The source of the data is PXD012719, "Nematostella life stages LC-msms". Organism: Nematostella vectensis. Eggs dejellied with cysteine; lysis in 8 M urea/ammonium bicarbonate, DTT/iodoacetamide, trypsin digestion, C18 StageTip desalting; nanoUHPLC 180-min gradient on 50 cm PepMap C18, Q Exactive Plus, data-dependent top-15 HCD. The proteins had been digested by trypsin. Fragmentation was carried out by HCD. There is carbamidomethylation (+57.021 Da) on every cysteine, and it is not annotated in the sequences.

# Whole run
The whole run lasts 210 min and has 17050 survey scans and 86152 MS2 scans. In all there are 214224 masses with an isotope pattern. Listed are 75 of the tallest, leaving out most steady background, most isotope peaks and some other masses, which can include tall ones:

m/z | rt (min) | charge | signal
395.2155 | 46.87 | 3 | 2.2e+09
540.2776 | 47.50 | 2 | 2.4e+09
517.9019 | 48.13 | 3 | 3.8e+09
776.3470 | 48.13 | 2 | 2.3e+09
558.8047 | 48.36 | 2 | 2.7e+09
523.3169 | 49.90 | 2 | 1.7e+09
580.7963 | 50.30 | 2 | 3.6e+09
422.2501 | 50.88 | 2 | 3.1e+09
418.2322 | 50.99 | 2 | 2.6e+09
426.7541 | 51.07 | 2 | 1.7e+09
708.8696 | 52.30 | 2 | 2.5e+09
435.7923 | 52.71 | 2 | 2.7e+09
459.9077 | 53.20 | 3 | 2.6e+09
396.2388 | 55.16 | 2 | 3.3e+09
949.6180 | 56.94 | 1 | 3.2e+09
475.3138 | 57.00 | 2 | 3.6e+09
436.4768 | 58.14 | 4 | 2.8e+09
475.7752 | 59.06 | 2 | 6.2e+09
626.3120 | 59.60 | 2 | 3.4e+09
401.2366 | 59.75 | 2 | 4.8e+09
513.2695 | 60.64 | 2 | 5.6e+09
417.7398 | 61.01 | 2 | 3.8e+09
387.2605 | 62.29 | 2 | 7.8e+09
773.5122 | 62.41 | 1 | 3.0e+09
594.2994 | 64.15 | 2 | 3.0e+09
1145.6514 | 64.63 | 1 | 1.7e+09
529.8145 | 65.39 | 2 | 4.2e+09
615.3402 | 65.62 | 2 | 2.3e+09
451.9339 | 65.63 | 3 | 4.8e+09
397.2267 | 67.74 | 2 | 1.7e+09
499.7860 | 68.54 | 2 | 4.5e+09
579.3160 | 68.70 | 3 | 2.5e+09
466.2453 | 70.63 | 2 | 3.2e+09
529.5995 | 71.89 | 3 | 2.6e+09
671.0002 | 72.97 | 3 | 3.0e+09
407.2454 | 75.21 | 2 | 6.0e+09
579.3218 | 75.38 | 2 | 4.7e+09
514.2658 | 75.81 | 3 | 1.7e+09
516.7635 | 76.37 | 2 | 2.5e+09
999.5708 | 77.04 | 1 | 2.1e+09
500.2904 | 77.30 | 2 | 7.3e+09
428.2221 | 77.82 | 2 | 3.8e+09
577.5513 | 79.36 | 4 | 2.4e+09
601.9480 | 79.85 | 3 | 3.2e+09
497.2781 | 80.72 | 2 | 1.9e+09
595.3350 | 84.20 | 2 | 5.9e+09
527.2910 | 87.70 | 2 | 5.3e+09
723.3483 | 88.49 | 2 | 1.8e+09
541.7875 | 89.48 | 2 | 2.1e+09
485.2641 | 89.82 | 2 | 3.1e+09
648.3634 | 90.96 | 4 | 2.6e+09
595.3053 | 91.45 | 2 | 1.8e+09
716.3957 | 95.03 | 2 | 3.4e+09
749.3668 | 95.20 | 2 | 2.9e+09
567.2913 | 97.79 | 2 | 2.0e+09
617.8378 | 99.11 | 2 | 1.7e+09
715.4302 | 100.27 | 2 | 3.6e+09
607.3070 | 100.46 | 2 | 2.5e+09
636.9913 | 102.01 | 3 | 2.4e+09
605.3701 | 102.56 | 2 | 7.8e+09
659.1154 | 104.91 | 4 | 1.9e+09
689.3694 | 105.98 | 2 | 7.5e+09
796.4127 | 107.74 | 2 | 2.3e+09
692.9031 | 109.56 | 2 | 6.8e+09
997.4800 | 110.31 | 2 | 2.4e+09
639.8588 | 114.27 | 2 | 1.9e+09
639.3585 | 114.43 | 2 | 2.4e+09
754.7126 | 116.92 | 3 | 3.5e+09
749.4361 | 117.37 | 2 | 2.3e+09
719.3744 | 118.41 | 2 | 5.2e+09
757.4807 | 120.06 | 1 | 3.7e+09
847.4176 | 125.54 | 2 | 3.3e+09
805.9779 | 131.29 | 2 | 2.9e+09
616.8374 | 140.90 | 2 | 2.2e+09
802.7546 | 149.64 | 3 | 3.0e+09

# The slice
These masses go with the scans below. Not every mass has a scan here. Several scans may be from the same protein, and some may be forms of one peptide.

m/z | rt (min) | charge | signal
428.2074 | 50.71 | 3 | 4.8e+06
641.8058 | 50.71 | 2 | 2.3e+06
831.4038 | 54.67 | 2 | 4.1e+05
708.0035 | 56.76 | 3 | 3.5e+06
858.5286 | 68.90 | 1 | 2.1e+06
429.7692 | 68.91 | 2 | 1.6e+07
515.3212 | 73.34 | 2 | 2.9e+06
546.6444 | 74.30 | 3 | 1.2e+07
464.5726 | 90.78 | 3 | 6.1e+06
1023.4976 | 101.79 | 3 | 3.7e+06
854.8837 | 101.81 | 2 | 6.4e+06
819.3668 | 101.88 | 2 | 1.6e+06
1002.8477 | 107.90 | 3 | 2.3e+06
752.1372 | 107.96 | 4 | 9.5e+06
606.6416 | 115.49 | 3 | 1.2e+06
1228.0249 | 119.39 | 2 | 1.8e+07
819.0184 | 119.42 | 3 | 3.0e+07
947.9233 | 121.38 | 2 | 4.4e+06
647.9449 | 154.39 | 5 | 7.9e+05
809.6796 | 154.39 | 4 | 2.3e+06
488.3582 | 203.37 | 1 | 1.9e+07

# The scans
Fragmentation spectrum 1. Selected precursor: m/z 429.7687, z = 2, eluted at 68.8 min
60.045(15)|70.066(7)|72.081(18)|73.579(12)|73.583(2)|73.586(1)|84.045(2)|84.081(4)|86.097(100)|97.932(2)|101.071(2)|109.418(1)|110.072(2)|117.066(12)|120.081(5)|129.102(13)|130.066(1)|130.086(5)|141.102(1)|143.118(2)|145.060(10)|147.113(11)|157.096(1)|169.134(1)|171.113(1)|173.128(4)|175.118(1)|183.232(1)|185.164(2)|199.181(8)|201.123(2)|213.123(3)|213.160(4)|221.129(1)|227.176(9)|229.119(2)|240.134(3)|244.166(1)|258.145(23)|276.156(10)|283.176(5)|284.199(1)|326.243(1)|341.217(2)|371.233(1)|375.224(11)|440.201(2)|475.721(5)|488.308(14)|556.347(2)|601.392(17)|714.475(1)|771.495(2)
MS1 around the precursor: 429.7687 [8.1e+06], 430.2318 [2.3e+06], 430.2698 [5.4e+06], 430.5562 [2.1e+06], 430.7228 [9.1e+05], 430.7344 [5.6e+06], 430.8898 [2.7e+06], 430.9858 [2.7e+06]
Ions assigned: a(1) at 60.045, Imm-V at 72.081, Imm-E-H2O at 84.045, Imm-K-NH3 at 84.081, Imm-L/I at 86.097, a(2) at 117.066, y(1)-H2O at 129.102, y(1)-NH3 at 130.086, int GL-CO at 143.118, b(2) at 145.060, y(1) at 147.113, int GL at 171.113, int LV-CO at 185.164, int LL-CO at 199.181, int VE-CO at 201.123, int LV at 213.160, int LL at 227.176, int VE at 229.119, b(3)-H2O at 240.134, b(3) at 258.145, y(2) at 276.156, int GLL at 284.199, int LLV at 326.243, b(4) at 371.233, y(3) at 375.224, y(4) at 488.308, y(5) at 601.392, y(6) at 714.475, y(7) at 771.495
Likeliest peptide: SGLLLVEK
Probability correct: 99%
From: Caprin-1 dimerization domain-containing protein (NEMVEDRAFT_v1g245801, A7SK30)

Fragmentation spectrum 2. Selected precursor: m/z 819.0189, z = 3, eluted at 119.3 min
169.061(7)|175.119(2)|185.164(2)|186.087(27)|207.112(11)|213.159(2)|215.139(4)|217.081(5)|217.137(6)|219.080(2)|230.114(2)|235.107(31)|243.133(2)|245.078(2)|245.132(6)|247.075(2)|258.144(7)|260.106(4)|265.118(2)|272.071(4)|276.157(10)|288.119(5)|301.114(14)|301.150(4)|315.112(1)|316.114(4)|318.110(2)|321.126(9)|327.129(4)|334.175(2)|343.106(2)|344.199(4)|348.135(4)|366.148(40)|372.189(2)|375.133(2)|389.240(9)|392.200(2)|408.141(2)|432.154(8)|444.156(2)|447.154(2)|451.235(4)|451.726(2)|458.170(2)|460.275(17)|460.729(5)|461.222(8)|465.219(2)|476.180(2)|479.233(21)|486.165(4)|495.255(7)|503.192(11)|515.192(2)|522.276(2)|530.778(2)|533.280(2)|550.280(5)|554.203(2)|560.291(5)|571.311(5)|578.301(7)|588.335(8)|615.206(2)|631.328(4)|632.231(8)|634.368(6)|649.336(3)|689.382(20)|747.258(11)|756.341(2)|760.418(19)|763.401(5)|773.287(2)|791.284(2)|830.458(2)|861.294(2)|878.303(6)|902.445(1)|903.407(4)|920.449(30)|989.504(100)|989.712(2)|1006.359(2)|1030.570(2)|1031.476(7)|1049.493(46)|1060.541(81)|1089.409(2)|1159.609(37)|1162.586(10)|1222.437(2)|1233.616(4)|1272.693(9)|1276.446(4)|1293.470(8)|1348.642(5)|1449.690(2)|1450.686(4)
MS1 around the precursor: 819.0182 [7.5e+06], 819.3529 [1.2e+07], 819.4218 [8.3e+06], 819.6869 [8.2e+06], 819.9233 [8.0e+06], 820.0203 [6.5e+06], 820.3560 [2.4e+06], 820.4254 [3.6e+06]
Ions assigned: b(2)-NH3 at 169.061, b(2) at 186.087, y(2)-H2O at 258.144, y(2) at 276.157, int TDA at 288.119, b(3) at 301.114, int ATQ at 301.150, int AED at 316.114, int ADM at 318.110, int ATQA at 372.189, int DMQ at 375.133, y(3) at 389.240, b(4) at 432.154, int DMAE at 447.154, y(8)-H2O++ at 451.726, y(4) at 460.275, y(8)++ at 460.729, int DMQT at 476.180, b(5)-NH3 at 486.165, b(5) at 503.192, y(5)-NH3 at 571.311, y(5) at 588.335, b(6)-NH3 at 615.206, b(6) at 632.231, y(6) at 689.382, b(7) at 747.258, y(7) at 760.418, b(8) at 878.303, y(8)-H2O at 902.445, y(8) at 920.449, b(9) at 1006.359, y(9)-H2O at 1031.476, y(9) at 1049.493, y(10) at 1162.586, b(11) at 1222.437, y(11) at 1233.616, b(12)-NH3 at 1276.446, b(12) at 1293.470, y(12) at 1348.642, y(13) at 1449.690, y(13) M+1 at 1450.686
Likeliest peptide: NADMAEDMQTDAIECATQALEK
Probability correct: 99%
From: Dynein light chain (NEMVEDRAFT_v1g236679, A7RVI5)

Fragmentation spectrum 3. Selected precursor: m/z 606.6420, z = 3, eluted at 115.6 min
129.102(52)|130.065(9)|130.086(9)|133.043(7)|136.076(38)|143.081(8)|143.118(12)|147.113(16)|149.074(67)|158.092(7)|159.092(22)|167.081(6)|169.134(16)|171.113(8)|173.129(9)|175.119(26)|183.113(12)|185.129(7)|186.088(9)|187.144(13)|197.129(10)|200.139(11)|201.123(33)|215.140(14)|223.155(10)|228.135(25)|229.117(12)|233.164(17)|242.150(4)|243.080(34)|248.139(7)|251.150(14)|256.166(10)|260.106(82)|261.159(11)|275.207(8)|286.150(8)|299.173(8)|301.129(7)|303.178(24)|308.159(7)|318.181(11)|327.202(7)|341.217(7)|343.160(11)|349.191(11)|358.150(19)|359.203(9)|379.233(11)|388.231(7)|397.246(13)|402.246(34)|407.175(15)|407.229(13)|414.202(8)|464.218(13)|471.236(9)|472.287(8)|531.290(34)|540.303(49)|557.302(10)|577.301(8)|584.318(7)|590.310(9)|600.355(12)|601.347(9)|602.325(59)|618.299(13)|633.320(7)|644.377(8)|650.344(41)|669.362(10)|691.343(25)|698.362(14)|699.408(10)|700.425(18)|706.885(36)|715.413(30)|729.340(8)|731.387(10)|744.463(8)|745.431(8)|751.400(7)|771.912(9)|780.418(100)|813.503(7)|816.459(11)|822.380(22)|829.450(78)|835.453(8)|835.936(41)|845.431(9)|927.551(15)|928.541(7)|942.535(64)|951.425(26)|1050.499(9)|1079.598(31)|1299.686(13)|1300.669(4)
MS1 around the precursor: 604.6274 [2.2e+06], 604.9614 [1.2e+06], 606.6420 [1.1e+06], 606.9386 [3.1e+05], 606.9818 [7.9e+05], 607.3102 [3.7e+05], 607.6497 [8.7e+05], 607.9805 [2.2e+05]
Ions assigned: y(1)-H2O at 129.102, y(1)-NH3 at 130.086, b(2) at 143.081, y(1) at 147.113, y(2)-H2O at 200.139, y(2)-NH3 at 201.123, b(3) at 256.166, b(4) at 327.202, y(3) at 349.191, y(4) at 464.218, y(5) at 577.301, b(7) at 669.362, y(6) at 691.343, b(8)-NH3 at 751.400, y(7) at 822.380, y(8) at 951.425, y(9) at 1050.499
Likeliest peptide: AAIANLDVVEMNLDMAK
Probability correct: 90%
From: Caprin-1 dimerization domain-containing protein (NEMVEDRAFT_v1g245801, A7SK30)
Probable second peptide in the scan: MQFLGYHLNIAEVGAR, charge 3, m/z 606.98; its peaks: y(1) at 175.119, b(2) at 260.106, y(3) at 303.178, y(4) at 402.246, b(3) at 407.175, y(5) at 531.290, y(6) at 602.325, y(7) at 715.413, y(8) at 829.450, y(9) at 942.535, y(10) at 1079.598, y(12) at 1299.686

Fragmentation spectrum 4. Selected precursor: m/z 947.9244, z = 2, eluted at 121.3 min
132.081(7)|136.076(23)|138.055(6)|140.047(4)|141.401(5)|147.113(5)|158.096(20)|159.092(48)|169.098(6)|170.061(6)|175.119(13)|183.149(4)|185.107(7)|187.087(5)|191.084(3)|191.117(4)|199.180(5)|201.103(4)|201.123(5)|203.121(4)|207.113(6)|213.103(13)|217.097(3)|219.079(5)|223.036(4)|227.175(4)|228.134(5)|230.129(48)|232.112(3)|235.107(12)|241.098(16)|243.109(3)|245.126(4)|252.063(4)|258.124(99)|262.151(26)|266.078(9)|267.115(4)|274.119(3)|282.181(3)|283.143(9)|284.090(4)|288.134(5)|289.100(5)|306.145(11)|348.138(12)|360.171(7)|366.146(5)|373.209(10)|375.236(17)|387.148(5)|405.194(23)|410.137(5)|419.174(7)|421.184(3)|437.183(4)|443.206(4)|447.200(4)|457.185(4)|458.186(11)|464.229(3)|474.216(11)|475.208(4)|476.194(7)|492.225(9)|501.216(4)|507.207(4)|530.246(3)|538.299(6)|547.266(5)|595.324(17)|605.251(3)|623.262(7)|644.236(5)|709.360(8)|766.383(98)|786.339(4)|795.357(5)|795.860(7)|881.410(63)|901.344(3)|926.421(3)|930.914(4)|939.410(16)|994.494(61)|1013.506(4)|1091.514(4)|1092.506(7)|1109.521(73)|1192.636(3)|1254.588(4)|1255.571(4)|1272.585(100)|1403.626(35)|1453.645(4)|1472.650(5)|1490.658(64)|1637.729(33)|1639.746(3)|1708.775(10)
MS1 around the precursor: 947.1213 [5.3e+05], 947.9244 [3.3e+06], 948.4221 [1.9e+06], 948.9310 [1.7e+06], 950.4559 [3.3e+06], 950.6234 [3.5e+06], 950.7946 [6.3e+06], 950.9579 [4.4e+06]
Ions assigned: Imm-Y at 136.076, Imm-W at 159.092, y(1) at 175.119, int SM-CO at 191.084, int IS at 201.123, int FS-CO at 207.113, int FS-H2O at 217.097, int SM at 219.079, a(2) at 230.129, int FS at 235.107, y(2)-NH3 at 245.126, b(2) at 258.124, y(2) at 262.151, int AFS-H2O at 288.134, int AFS at 306.145, int FSM-H2O at 348.138, int FSM at 366.146, y(3) at 375.236, b(3) at 405.194, int MYD at 410.137, int AFSM at 437.183, a(4) at 464.229, b(4)-H2O at 474.216, b(4) at 492.225, int YDLD at 507.207, y(4) at 538.299, y(5) at 595.324, b(5)-H2O at 605.251, b(5) at 623.262, y(6) at 709.360, y(7) at 766.383, y(8) at 881.410, parent-NH3++ at 939.410, y(9) at 994.494, y(10)-H2O at 1091.514, y(10) at 1109.521, y(11) at 1272.585, y(12) at 1403.626, y(13)-H2O at 1472.650, y(13) at 1490.658, y(14) at 1637.729, y(15) at 1708.775
Likeliest peptide: WAFSMYDLDGNGYISR
Probability correct: 99%
From: EF-hand domain-containing protein (NEMVEDRAFT_v1g86632, A7RMB5)

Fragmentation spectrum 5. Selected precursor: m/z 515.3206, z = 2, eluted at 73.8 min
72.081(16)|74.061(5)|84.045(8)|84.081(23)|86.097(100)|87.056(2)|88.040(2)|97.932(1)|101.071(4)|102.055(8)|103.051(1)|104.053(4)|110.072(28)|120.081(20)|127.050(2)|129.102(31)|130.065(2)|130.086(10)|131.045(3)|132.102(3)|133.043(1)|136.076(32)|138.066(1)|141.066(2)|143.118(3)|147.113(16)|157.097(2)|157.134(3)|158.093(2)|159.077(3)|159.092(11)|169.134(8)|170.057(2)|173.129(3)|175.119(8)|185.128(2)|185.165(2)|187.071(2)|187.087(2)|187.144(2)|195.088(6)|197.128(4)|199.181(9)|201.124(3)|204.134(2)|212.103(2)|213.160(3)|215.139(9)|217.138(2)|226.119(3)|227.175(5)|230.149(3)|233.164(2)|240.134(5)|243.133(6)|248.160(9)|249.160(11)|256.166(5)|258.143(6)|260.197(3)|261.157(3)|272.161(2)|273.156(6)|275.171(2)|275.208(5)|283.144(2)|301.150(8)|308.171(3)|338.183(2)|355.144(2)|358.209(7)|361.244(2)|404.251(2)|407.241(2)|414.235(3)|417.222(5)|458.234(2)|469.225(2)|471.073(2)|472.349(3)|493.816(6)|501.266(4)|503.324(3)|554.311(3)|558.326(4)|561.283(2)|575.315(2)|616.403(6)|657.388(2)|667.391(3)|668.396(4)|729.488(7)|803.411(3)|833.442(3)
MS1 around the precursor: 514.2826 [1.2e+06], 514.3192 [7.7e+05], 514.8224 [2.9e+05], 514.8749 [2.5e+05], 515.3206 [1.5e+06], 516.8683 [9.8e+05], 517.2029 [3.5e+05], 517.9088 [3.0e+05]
Ions assigned: Imm-V at 72.081, Imm-E-H2O at 84.045, Imm-K-NH3 at 84.081, Imm-L/I at 86.097, Imm-E at 102.055, a(1) at 103.051, y(1)-H2O at 129.102, y(1)-NH3 at 130.086, b(1) at 131.045, y(1) at 147.113, b(2)-H2O at 170.057, a(3) at 273.156, y(2) at 275.208, b(3) at 301.150, y(3) at 404.251, b(4) at 414.235, y(4) at 503.324, y(5) at 616.403, y(6) at 729.488
Likeliest peptide: [Carbamyl]-SGLLLVEKK
Probability correct: 70%
From: Caprin-1 dimerization domain-containing protein (NEMVEDRAFT_v1g245801, A7SK30), if the peptide is right

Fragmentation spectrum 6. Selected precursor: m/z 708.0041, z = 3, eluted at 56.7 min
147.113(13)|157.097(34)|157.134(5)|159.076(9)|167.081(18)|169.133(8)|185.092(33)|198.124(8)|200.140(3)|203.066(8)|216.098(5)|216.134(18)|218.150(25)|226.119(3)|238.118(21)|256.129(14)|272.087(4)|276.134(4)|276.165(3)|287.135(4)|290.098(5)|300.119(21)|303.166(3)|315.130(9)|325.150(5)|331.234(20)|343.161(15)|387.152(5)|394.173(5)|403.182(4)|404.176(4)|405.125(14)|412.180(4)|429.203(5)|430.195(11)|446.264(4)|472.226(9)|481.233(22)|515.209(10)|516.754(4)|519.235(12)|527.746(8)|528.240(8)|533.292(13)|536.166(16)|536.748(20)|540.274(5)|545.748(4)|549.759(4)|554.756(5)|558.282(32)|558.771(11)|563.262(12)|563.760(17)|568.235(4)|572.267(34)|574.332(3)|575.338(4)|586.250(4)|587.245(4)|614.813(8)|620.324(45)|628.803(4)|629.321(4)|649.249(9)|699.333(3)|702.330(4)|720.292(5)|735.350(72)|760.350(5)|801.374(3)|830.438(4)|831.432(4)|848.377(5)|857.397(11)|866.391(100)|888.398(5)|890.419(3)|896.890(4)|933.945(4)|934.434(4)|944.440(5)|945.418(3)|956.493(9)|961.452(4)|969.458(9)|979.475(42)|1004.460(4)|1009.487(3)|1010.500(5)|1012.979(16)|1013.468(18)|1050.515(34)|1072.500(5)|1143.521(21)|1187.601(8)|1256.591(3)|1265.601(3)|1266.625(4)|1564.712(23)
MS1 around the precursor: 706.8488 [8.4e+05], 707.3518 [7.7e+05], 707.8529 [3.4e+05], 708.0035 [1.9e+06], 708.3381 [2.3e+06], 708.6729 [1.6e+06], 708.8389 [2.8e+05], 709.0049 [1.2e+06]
Ions assigned: y(1) at 147.113, a(2) at 157.097, int SA at 159.076, b(2)-H2O at 167.081, b(2) at 185.092, int SK-H2O at 198.124, y(2)-H2O at 200.140, int SD at 203.066, int SQ at 216.098, int SK at 216.134, y(2) at 218.150, b(3)-H2O at 238.118, b(3) at 256.129, int SDS-H2O at 272.087, int SQA at 287.135, int SDS at 290.098, int PSD at 300.119, int SSK at 303.166, b(4)-H2O at 325.150, y(3) at 331.234, b(4) at 343.161, int PSDS at 387.152, int SSDI at 403.182, int DSSD at 405.125, b(5)-H2O at 412.180, b(9)++ at 429.203, b(5) at 430.195, y(4) at 446.264, y(9)-H2O++ at 481.233, int PSDSQ at 515.209, y(10)-H2O++ at 516.754, b(11)-H2O++ at 527.746, b(11)-NH3++ at 528.240, y(5) at 533.292, b(11)++ at 536.748, b(6)-H2O at 540.274, b(6) at 558.282, b(12)-H2O++ at 563.262, b(12)-H2O++ M+1 at 563.760, b(12)++ at 572.267, int PSDSQA at 586.250, y(6) at 620.324, b(13)++ at 628.803, parent-NH3+++ at 702.330, y(7) at 735.350, y(8)-H2O at 848.377, b(9) at 857.397, y(8) at 866.391, y(17)++ at 890.419, y(18)++ at 933.945, y(19)++ at 969.458, y(9) at 979.475, y(20)-NH3++ at 1004.460, y(20)++ at 1012.979, y(10) at 1050.515, b(12) at 1143.521, y(12) at 1265.601, y(15) at 1564.712
Likeliest peptide: PSASSKPSDSQALMDSSDIAK
Probability correct: 99%
From: Caprin-1 dimerization domain-containing protein (NEMVEDRAFT_v1g245801, A7SK30)

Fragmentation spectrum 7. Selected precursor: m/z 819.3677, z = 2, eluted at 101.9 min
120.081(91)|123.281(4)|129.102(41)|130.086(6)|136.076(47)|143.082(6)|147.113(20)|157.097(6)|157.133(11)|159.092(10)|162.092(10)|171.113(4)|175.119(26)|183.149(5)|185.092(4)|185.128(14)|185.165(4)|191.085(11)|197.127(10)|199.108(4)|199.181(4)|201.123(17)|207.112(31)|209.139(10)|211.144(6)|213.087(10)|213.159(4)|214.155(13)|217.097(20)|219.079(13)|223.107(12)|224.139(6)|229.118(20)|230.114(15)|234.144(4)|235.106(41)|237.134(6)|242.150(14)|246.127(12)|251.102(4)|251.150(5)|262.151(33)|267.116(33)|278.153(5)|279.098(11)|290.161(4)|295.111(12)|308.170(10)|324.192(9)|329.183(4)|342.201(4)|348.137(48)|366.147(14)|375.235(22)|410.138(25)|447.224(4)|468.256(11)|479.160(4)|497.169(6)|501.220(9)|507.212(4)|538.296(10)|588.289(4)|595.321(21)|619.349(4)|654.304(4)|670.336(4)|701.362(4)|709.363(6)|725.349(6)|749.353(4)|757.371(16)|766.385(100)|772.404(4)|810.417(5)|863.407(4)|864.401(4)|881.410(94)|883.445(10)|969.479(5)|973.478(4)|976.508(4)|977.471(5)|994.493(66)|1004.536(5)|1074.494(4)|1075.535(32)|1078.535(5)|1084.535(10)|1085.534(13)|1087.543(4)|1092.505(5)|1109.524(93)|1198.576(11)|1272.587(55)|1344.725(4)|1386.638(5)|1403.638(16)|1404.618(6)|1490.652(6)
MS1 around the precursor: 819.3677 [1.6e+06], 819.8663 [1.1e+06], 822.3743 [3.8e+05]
Against scan 4, the neutral mass is about 257.11 Da lighter. The peaks in common include scan 4's y(6), y(7), y(8), y(9), y(10), y(11), y(12) and y(13). Shifted by that mass: scan 4's b(4) to 235.106 (b(2) here), b(5) to 366.147 (b(3) here).
Ions assigned: Imm-F at 120.081, Imm-Y at 136.076, y(1) at 175.119, int SM-CO at 191.085, int IS at 201.123, a(2) at 207.112, b(2)-H2O at 217.097, int SM at 219.079, int DL at 229.118, b(2) at 235.106, int YD-CO at 251.102, y(2) at 262.151, int MY-CO at 267.116, int YD at 279.098, int MY at 295.111, b(3)-H2O at 348.137, b(3) at 366.147, y(3) at 375.235, int MYD at 410.138, int SMYD at 497.169, int YDLD at 507.212, y(4) at 538.296, y(5) at 595.321, y(6) at 709.363, y(7)-NH3 at 749.353, y(7) at 766.385, y(8)-H2O at 863.407, y(8) at 881.410, y(9)-NH3 at 977.471, y(9) at 994.493, y(10)-NH3 at 1092.505, y(10) at 1109.524, y(11) at 1272.587, y(12) at 1403.638, y(13) at 1490.652
Likeliest peptide: FSMYDLDGNGYISR
Probability correct: 99%
From: EF-hand domain-containing protein (NEMVEDRAFT_v1g86632, A7RMB5)

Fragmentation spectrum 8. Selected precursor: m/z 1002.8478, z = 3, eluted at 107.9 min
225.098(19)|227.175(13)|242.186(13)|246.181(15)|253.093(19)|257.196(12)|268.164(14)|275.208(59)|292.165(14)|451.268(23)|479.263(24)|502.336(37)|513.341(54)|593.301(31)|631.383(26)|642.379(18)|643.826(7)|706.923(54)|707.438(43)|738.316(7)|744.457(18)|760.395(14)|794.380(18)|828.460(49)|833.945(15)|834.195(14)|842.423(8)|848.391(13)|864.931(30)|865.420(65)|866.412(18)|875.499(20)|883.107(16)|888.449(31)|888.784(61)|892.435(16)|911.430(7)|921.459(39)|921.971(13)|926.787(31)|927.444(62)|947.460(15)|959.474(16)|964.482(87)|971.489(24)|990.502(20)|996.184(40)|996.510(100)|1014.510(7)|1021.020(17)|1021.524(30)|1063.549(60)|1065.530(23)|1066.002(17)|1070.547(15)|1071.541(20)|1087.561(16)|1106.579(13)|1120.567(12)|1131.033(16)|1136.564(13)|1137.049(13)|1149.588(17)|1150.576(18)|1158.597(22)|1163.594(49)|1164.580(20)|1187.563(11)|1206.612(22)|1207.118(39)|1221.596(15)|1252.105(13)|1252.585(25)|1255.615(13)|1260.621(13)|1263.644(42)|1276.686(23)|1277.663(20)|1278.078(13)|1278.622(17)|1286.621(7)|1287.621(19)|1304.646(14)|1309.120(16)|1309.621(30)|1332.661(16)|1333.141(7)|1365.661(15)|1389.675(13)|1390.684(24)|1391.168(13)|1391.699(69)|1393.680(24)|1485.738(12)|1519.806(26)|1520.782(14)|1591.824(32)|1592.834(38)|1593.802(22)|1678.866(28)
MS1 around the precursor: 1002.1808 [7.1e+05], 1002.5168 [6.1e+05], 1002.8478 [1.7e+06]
Ions assigned: int DH-CO at 225.098, b(2) at 227.175, int IK at 242.186, int DH at 253.093, y(2)-H2O at 257.196, y(2) at 275.208, int YK at 292.165, a(4) at 451.268, b(4) at 479.263, y(4) at 502.336, b(5) at 593.301, y(5) at 631.383, y(6) at 744.457, y(12)++ at 760.395, b(7) at 794.380, b(8)-NH3 at 848.391, b(16)++ at 864.931, b(8) at 865.420, y(7) at 875.499, y(23)+++ at 888.449, y(23)+++ M+1 at 888.784, b(17)++ at 921.459, y(24)+++ at 926.787, b(9)-NH3 at 947.460, b(9) at 964.482, y(16)++ at 971.489, parent-H2O+++ at 996.184, parent-NH3+++ at 996.510, y(17)++ at 1021.020, y(17)++ M+1 at 1021.524, b(10) at 1063.549, b(19)++ at 1065.530, y(18)++ at 1070.547, b(11) at 1120.567, b(20)++ at 1131.033, y(20)++ at 1149.588, y(9) at 1163.594, b(21)++ at 1187.563, y(21)++ at 1206.612, y(21)++ M+1 at 1207.118, b(22)++ at 1252.105, y(22)++ at 1263.644, y(10) at 1276.686, b(13)-H2O at 1304.646, b(23)++ at 1309.120, b(23)++ M+1 at 1309.621, b(24)++ at 1365.661, y(24)++ at 1389.675, y(11) at 1391.699, b(14) at 1485.738, y(12) at 1519.806
Likeliest peptide: LLDHNNSAVVGTTYKDLCQMIENIKK via the M+2 peak
Probability correct: 99%
From: Caprin-1 dimerization domain-containing protein (NEMVEDRAFT_v1g245801, A7SK30)

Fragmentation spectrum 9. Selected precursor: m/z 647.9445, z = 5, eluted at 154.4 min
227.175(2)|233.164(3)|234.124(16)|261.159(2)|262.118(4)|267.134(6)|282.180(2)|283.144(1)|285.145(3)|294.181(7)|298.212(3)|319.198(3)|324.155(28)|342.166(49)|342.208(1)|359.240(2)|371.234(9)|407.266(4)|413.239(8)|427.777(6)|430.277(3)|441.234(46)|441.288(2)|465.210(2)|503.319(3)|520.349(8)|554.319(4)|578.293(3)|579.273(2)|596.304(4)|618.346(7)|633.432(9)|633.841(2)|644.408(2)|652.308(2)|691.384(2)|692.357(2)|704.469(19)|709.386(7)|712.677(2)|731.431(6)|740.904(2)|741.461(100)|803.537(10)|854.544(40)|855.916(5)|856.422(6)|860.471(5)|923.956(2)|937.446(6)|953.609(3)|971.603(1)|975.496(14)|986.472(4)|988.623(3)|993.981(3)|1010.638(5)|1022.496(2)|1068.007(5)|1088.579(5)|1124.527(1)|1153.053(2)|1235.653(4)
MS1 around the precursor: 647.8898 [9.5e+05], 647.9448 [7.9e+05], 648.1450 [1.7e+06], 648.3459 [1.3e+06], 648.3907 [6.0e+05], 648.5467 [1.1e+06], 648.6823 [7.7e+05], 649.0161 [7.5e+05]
Ions assigned: a(2) at 234.124, b(2) at 262.118, y(2) at 294.181, y(3) at 407.266, y(4)-NH3 at 503.319, y(4) at 520.349, y(5) at 633.432, y(6) at 704.469, y(7) at 803.537, b(16)++ at 986.472, y(9) at 988.623, b(17)++ at 1068.007, b(19)++ at 1153.053
Likeliest peptide: NFGSYVTHETKHFIYFYLGQVAILLFK
Probability correct: 90%
From: Dynein light chain (NEMVEDRAFT_v1g236679, A7RVI5)
Probable second peptide in the scan: ENAPAIIFIDEIDAIATK, charge 3, m/z 648.68; its peaks: y(3) at 319.198, b(6) at 596.304, y(6) at 618.346, b(7) at 709.386, y(7) at 731.431, y(8) at 860.471, y(9) at 975.496, y(10) at 1088.579, y(11) at 1235.653

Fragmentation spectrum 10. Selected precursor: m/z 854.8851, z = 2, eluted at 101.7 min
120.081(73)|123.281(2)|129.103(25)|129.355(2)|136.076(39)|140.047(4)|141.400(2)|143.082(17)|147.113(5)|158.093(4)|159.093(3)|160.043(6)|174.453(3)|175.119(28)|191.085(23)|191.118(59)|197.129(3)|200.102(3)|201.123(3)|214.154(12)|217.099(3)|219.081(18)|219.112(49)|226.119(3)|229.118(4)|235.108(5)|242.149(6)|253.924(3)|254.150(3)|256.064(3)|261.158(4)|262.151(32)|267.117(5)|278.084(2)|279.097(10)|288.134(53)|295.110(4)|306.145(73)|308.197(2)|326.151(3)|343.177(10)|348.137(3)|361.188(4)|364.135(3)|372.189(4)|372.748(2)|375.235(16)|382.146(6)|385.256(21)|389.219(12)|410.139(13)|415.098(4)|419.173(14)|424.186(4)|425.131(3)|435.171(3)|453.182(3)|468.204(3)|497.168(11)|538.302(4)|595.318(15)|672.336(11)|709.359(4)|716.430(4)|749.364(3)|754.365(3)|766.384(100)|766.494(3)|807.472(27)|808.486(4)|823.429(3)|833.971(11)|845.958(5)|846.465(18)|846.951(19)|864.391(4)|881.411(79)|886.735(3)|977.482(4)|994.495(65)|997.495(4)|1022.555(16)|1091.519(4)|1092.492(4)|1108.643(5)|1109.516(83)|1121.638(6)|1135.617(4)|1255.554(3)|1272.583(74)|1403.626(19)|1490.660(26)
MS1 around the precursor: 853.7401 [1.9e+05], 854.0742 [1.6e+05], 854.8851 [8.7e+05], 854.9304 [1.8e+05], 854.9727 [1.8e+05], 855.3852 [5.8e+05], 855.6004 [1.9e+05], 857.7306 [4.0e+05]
Compared with scan 7, the neutral mass is about 71.03 Da heavier. Recurring here: scan 7's y(6), y(7), y(8), y(9), y(10), y(11), y(12) and y(13). Moved by the same mass: that scan's b(2) to 306.145 (b(3) here).
Ions assigned: Imm-F at 120.081, Imm-Y at 136.076, y(1)-NH3 at 158.093, y(1) at 175.119, int SM-CO at 191.085, a(2) at 191.118, int IS at 201.123, int FS-H2O at 217.099, int SM at 219.081, b(2) at 219.112, int DL at 229.118, int FS at 235.108, y(2) at 262.151, int MY-CO at 267.117, int YD at 279.097, b(3)-H2O at 288.134, int MY at 295.110, b(3) at 306.145, y(3) at 375.235, int MYD at 410.139, b(4)-H2O at 419.173, int SMYD at 497.168, y(4) at 538.302, y(5) at 595.318, y(6) at 709.359, y(7)-NH3 at 749.364, y(7) at 766.384, y(8)-NH3 at 864.391, y(8) at 881.411, y(9) at 994.495, y(10)-H2O at 1091.519, y(10)-NH3 at 1092.492, y(10) at 1109.516, y(11)-NH3 at 1255.554, y(11) at 1272.583, y(12) at 1403.626, y(13) at 1490.660
Likeliest peptide: AFSMYDLDGNGYISR
Probability correct: 99%
From: EF-hand domain-containing protein (NEMVEDRAFT_v1g86632, A7RMB5)

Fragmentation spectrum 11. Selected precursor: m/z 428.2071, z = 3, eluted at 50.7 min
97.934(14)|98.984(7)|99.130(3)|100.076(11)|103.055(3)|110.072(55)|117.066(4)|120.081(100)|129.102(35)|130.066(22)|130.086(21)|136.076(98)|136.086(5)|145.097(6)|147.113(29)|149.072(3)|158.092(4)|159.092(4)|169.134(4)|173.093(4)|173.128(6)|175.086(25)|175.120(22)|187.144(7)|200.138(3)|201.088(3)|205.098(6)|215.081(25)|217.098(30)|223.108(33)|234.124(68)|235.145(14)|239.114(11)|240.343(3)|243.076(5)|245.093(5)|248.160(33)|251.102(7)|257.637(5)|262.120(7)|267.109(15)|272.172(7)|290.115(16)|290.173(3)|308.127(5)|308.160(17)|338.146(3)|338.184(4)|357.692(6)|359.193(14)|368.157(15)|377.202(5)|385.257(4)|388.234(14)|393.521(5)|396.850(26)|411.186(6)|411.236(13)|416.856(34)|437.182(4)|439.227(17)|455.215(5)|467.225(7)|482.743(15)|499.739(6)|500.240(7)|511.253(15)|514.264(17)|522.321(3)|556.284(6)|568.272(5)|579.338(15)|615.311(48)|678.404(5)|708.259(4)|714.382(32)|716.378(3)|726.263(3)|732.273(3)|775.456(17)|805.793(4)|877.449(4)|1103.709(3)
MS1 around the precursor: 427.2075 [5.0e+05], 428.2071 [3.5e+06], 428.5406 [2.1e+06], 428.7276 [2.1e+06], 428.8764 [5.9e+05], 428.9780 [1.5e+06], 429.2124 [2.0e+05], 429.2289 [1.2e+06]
Ions assigned: Imm-H at 110.072, Imm-F at 120.081, y(1)-H2O at 129.102, y(1)-NH3 at 130.086, Imm-Y at 136.076, y(1) at 147.113, int FG at 205.098, int SY-CO at 223.108, a(2) at 234.124, int TH at 239.114, b(2)-NH3 at 245.093, y(2) at 248.160, int SY at 251.102, y(4)++ at 257.637, b(2) at 262.120, int HE at 267.109, int GSY-H2O at 290.115, int GSY at 308.127, y(5)++ at 308.160, int VTH at 338.184, y(6)++ at 357.692, y(3)-H2O at 359.193, int THE at 368.157, y(3) at 377.202, y(7)++ at 439.227, int VTHE at 467.225, y(8)++ at 482.743, y(9)++ at 511.253, y(4) at 514.264, y(5) at 615.311, y(6) at 714.382, y(7) at 877.449
Likeliest peptide: NFGSYVTHETK
Probability correct: 99%
From: Dynein light chain (NEMVEDRAFT_v1g236679, A7RVI5)

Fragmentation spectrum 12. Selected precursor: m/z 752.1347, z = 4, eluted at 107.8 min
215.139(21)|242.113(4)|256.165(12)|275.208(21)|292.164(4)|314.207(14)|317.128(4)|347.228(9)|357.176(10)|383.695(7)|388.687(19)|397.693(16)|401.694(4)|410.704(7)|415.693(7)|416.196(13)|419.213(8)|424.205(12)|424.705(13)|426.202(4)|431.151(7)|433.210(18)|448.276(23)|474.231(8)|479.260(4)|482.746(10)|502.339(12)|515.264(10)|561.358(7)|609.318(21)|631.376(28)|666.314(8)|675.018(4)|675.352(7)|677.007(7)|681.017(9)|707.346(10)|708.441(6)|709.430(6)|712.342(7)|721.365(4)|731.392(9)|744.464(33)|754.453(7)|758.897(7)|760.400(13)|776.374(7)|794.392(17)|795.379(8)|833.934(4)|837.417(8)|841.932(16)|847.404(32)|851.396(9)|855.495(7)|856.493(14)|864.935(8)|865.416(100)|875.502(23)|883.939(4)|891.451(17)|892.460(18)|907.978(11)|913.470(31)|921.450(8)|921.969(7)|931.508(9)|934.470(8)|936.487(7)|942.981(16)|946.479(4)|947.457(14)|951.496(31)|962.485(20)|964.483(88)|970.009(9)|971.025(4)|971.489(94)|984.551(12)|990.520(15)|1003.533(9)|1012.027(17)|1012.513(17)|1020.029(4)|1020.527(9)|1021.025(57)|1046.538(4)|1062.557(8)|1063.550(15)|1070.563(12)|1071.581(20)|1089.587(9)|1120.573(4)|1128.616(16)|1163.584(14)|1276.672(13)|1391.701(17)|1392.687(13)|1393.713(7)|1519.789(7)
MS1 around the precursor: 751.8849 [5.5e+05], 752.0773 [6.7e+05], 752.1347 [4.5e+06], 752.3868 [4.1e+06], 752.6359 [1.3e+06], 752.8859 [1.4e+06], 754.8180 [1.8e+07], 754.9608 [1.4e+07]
Ions assigned: int VVG at 256.165, y(2) at 275.208, int YK at 292.164, a(3) at 314.207, int IEN at 357.176, b(7)-H2O++ at 388.687, b(7)++ at 397.693, b(8)-H2O++ at 424.205, b(8)-H2O++ M+1 at 424.705, b(8)++ at 433.210, b(9)-NH3++ at 474.231, b(4) at 479.260, b(9)++ at 482.746, y(4) at 502.339, y(5) at 631.376, y(17)+++ at 681.017, b(6) at 707.346, y(6) at 744.464, y(12)++ at 760.400, b(7)-H2O at 776.374, a(8) at 837.417, y(13)++ at 841.932, b(8)-H2O at 847.404, b(16)++ at 864.935, b(8) at 865.416, y(7) at 875.502, y(14)-NH3++ at 883.939, y(14)++ at 892.460, y(15)-NH3++ at 934.470, a(9) at 936.487, y(15)++ at 942.981, b(9)-H2O at 946.479, b(9)-NH3 at 947.457, y(16)-H2O++ at 962.485, b(9) at 964.483, y(16)++ at 971.489, y(17)-H2O++ at 1012.027, y(17)-NH3++ at 1012.513, y(17)++ at 1021.025, b(10) at 1063.550, y(18)++ at 1070.563, b(11) at 1120.573, y(9) at 1163.584, y(10) at 1276.672, y(11) at 1391.701, y(12) at 1519.789
Likeliest peptide: LLDHNNSAVVGTTYKDLCQMIENIKK via the M+1 peak
Probability correct: 99%
From: Caprin-1 dimerization domain-containing protein (NEMVEDRAFT_v1g245801, A7SK30)

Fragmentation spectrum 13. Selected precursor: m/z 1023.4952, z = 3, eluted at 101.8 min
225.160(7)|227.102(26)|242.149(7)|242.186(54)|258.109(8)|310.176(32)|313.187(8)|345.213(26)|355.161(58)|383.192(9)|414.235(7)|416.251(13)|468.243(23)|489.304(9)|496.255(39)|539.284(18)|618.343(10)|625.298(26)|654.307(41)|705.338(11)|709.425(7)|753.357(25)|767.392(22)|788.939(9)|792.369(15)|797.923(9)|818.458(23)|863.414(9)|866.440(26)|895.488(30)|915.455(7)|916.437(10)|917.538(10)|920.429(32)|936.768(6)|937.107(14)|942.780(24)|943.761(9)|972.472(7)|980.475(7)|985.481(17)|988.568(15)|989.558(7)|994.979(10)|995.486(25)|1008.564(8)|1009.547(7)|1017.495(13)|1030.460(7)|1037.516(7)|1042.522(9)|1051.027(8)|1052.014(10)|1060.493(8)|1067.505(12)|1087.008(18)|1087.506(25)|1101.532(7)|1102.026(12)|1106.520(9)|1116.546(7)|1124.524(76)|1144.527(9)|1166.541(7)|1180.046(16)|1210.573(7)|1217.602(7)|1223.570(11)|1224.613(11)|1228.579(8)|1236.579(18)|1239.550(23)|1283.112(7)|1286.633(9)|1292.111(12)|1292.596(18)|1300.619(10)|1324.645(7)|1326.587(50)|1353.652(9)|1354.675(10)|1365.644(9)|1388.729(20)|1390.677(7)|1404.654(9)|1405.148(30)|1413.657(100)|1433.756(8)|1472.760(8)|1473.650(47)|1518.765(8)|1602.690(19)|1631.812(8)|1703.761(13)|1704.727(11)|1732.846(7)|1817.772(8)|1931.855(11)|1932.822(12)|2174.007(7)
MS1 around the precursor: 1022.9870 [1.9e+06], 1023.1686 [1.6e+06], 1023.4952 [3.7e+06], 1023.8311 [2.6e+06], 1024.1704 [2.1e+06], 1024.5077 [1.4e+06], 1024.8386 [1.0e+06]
Ions assigned: b(2)-NH3 at 225.160, int PE at 227.102, int QL at 242.149, b(2) at 242.186, int EQ at 258.109, y(2) at 310.176, int QLA at 313.187, int PEQ at 355.161, int PEQL at 468.243, y(3) at 496.255, int PEQLA at 539.284, y(4) at 625.298, int PEQLAD at 654.307, b(6) at 709.425, y(5) at 753.357, b(14)++ at 797.923, y(6) at 866.440, b(8) at 895.488, y(23)+++ at 942.780, y(7) at 995.486, b(9) at 1008.564, parent-NH3+++ at 1017.495, y(16)++ at 1030.460, y(17)++ at 1087.008, y(17)++ M+1 at 1087.506, b(19)++ at 1101.532, b(19)++ M+1 at 1102.026, y(8)-H2O at 1106.520, y(8) at 1124.524, y(18)++ at 1144.527, y(19)++ at 1180.046, y(20)++ at 1236.579, y(9) at 1239.550, b(22)++ at 1286.633, y(21)-NH3++ at 1292.111, y(21)++ at 1300.619, y(10) at 1326.587, y(23)-H2O++ at 1404.654, y(23)-NH3++ at 1405.148, y(23)++ at 1413.657, y(11) at 1473.650, y(12) at 1602.690, y(13) at 1703.761, y(14) at 1817.772
Likeliest peptide: LKPEQLADLKNNTEFSDEELQEWYK via the M+1 peak
Probability correct: 90%
From: EF-hand domain-containing protein (NEMVEDRAFT_v1g86632, A7RMB5)

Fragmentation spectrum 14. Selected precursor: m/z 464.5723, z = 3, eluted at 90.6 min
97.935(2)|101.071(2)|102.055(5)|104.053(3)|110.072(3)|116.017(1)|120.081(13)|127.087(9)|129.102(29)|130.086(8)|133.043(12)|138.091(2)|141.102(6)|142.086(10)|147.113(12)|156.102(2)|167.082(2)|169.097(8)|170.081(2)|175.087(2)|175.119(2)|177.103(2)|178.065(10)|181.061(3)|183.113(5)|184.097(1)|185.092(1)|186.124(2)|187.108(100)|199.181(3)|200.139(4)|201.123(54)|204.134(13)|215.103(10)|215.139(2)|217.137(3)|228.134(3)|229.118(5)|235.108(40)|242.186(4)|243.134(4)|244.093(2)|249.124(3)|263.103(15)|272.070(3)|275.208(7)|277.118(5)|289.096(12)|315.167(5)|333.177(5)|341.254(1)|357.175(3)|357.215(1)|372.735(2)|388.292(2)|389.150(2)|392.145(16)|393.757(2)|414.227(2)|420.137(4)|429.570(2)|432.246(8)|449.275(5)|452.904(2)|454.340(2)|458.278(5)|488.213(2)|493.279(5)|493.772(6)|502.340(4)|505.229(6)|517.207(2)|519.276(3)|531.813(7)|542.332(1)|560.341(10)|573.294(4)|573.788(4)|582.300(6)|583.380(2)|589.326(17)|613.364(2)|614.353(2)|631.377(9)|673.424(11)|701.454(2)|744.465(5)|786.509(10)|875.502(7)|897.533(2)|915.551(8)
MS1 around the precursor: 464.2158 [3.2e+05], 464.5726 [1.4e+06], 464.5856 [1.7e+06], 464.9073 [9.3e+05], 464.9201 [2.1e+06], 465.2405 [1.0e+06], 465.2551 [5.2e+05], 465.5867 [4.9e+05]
Ions assigned: Imm-Q at 101.071, Imm-E at 102.055, Imm-M at 104.053, y(1)-H2O at 129.102, y(1)-NH3 at 130.086, Imm-C(cam) at 133.043, y(1) at 147.113, a(2) at 201.123, b(2) at 229.118, y(2) at 275.208, int IEN at 357.175, y(6)++ at 372.735, y(3) at 388.292, b(3) at 389.150, int CQM at 420.137, y(8)-H2O++ at 493.279, y(8)-NH3++ at 493.772, y(4) at 502.340, b(4) at 517.207, y(9)-H2O++ at 573.294, y(9)-NH3++ at 573.788, y(9)++ at 582.300, y(5)-H2O at 613.364, y(5)-NH3 at 614.353, y(5) at 631.377, y(6) at 744.465, y(7) at 875.502
Likeliest peptide: DLCQMIENIKK
Probability correct: 99%
From: Caprin-1 dimerization domain-containing protein (NEMVEDRAFT_v1g245801, A7SK30)

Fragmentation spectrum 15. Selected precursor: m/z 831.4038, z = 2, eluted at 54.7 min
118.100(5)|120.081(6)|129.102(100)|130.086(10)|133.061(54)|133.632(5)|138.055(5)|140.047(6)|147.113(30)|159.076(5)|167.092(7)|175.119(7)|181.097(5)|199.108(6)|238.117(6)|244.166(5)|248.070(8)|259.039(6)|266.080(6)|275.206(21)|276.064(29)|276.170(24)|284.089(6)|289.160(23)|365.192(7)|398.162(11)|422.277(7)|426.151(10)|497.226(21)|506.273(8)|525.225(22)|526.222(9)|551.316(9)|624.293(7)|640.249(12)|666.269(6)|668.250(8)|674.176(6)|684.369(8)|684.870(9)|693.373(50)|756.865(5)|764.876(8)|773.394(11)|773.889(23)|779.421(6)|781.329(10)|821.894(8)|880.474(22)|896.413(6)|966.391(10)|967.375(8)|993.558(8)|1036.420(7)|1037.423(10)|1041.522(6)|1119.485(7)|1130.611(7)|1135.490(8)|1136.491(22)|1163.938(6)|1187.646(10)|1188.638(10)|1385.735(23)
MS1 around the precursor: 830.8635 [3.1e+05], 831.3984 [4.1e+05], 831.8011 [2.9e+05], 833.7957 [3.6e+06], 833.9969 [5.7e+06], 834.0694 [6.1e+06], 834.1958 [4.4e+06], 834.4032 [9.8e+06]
Ions assigned: Imm-F at 120.081, y(1)-H2O at 129.102, y(1)-NH3 at 130.086, y(1) at 147.113, a(2) at 248.070, y(2) at 275.206, b(2) at 276.064, y(3) at 422.277, int PTGHL at 506.273, y(4) at 551.316, a(6) at 640.249, b(6) at 668.250, y(12)-H2O++ at 684.369, y(12)-NH3++ at 684.870, y(12)++ at 693.373, y(13)-NH3++ at 764.876, y(13)++ at 773.394, y(13)++ M+1 at 773.889, y(6) at 779.421, b(7) at 781.329, parent-H2O++ at 821.894, y(7) at 880.474, y(8) at 993.558, y(9) at 1130.611, y(10) at 1187.646, y(12) at 1385.735
Likeliest peptide: DCPTGHLTVEEFKK via the M+1 peak
Probability correct: 99%
From: EF-hand domain-containing protein (NEMVEDRAFT_v1g86632, A7RMB5)

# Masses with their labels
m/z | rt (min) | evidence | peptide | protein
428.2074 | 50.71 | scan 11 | NFGSYVTHETK | Dynein light chain (A7RVI5)
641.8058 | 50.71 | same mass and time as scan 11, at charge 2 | NFGSYVTHETK | Dynein light chain (A7RVI5)
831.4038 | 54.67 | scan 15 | DCPTGHLTVEEFKK via the M+1 peak | EF-hand domain-containing protein (A7RMB5)
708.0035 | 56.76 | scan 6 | PSASSKPSDSQALMDSSDIAK | Caprin-1 dimerization domain-containing protein (A7SK30)
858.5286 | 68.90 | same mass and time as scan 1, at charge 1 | SGLLLVEK | Caprin-1 dimerization domain-containing protein (A7SK30)
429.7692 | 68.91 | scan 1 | SGLLLVEK | Caprin-1 dimerization domain-containing protein (A7SK30)
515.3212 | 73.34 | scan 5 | [Carbamyl]-SGLLLVEKK (uncertain) | Caprin-1 dimerization domain-containing protein (A7SK30), if the peptide is right
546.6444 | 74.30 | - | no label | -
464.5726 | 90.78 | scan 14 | DLCQMIENIKK | Caprin-1 dimerization domain-containing protein (A7SK30)
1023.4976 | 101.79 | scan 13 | LKPEQLADLKNNTEFSDEELQEWYK via the M+1 peak | EF-hand domain-containing protein (A7RMB5)
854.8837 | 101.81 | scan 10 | AFSMYDLDGNGYISR | EF-hand domain-containing protein (A7RMB5)
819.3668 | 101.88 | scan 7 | FSMYDLDGNGYISR | EF-hand domain-containing protein (A7RMB5)
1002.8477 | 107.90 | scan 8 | LLDHNNSAVVGTTYKDLCQMIENIKK via the M+2 peak | Caprin-1 dimerization domain-containing protein (A7SK30)
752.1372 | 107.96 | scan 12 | LLDHNNSAVVGTTYKDLCQMIENIKK via the M+1 peak | Caprin-1 dimerization domain-containing protein (A7SK30)
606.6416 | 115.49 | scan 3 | AAIANLDVVEMNLDMAK | Caprin-1 dimerization domain-containing protein (A7SK30)
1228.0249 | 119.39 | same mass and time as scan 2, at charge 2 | NADMAEDMQTDAIECATQALEK | Dynein light chain (A7RVI5)
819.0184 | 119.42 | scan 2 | NADMAEDMQTDAIECATQALEK | Dynein light chain (A7RVI5)
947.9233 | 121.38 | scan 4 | WAFSMYDLDGNGYISR | EF-hand domain-containing protein (A7RMB5)
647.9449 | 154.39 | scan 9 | NFGSYVTHETKHFIYFYLGQVAILLFK | Dynein light chain (A7RVI5)
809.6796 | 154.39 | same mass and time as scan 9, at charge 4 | NFGSYVTHETKHFIYFYLGQVAILLFK | Dynein light chain (A7RVI5)
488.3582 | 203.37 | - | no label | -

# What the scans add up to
- Scans 1, 3, 6, 8, 12 and 14: 5 peptides of Caprin-1 dimerization domain-containing protein (NEMVEDRAFT_v1g245801, A7SK30). These scans cover residues 2-30, 130-146 and 199-224 of its 452 residues. Scan 5 may belong here too.
- Scans 2, 9 and 11: 3 peptides of Dynein light chain (NEMVEDRAFT_v1g236679, A7RVI5). These scans cover residues 10-31 and 61-87 of its 89 residues.
- Scans 4, 7, 10, 13 and 15: 5 peptides of EF-hand domain-containing protein (NEMVEDRAFT_v1g86632, A7RMB5). These scans cover residues 8-32, 37-50 and 103-118 of its 190 residues.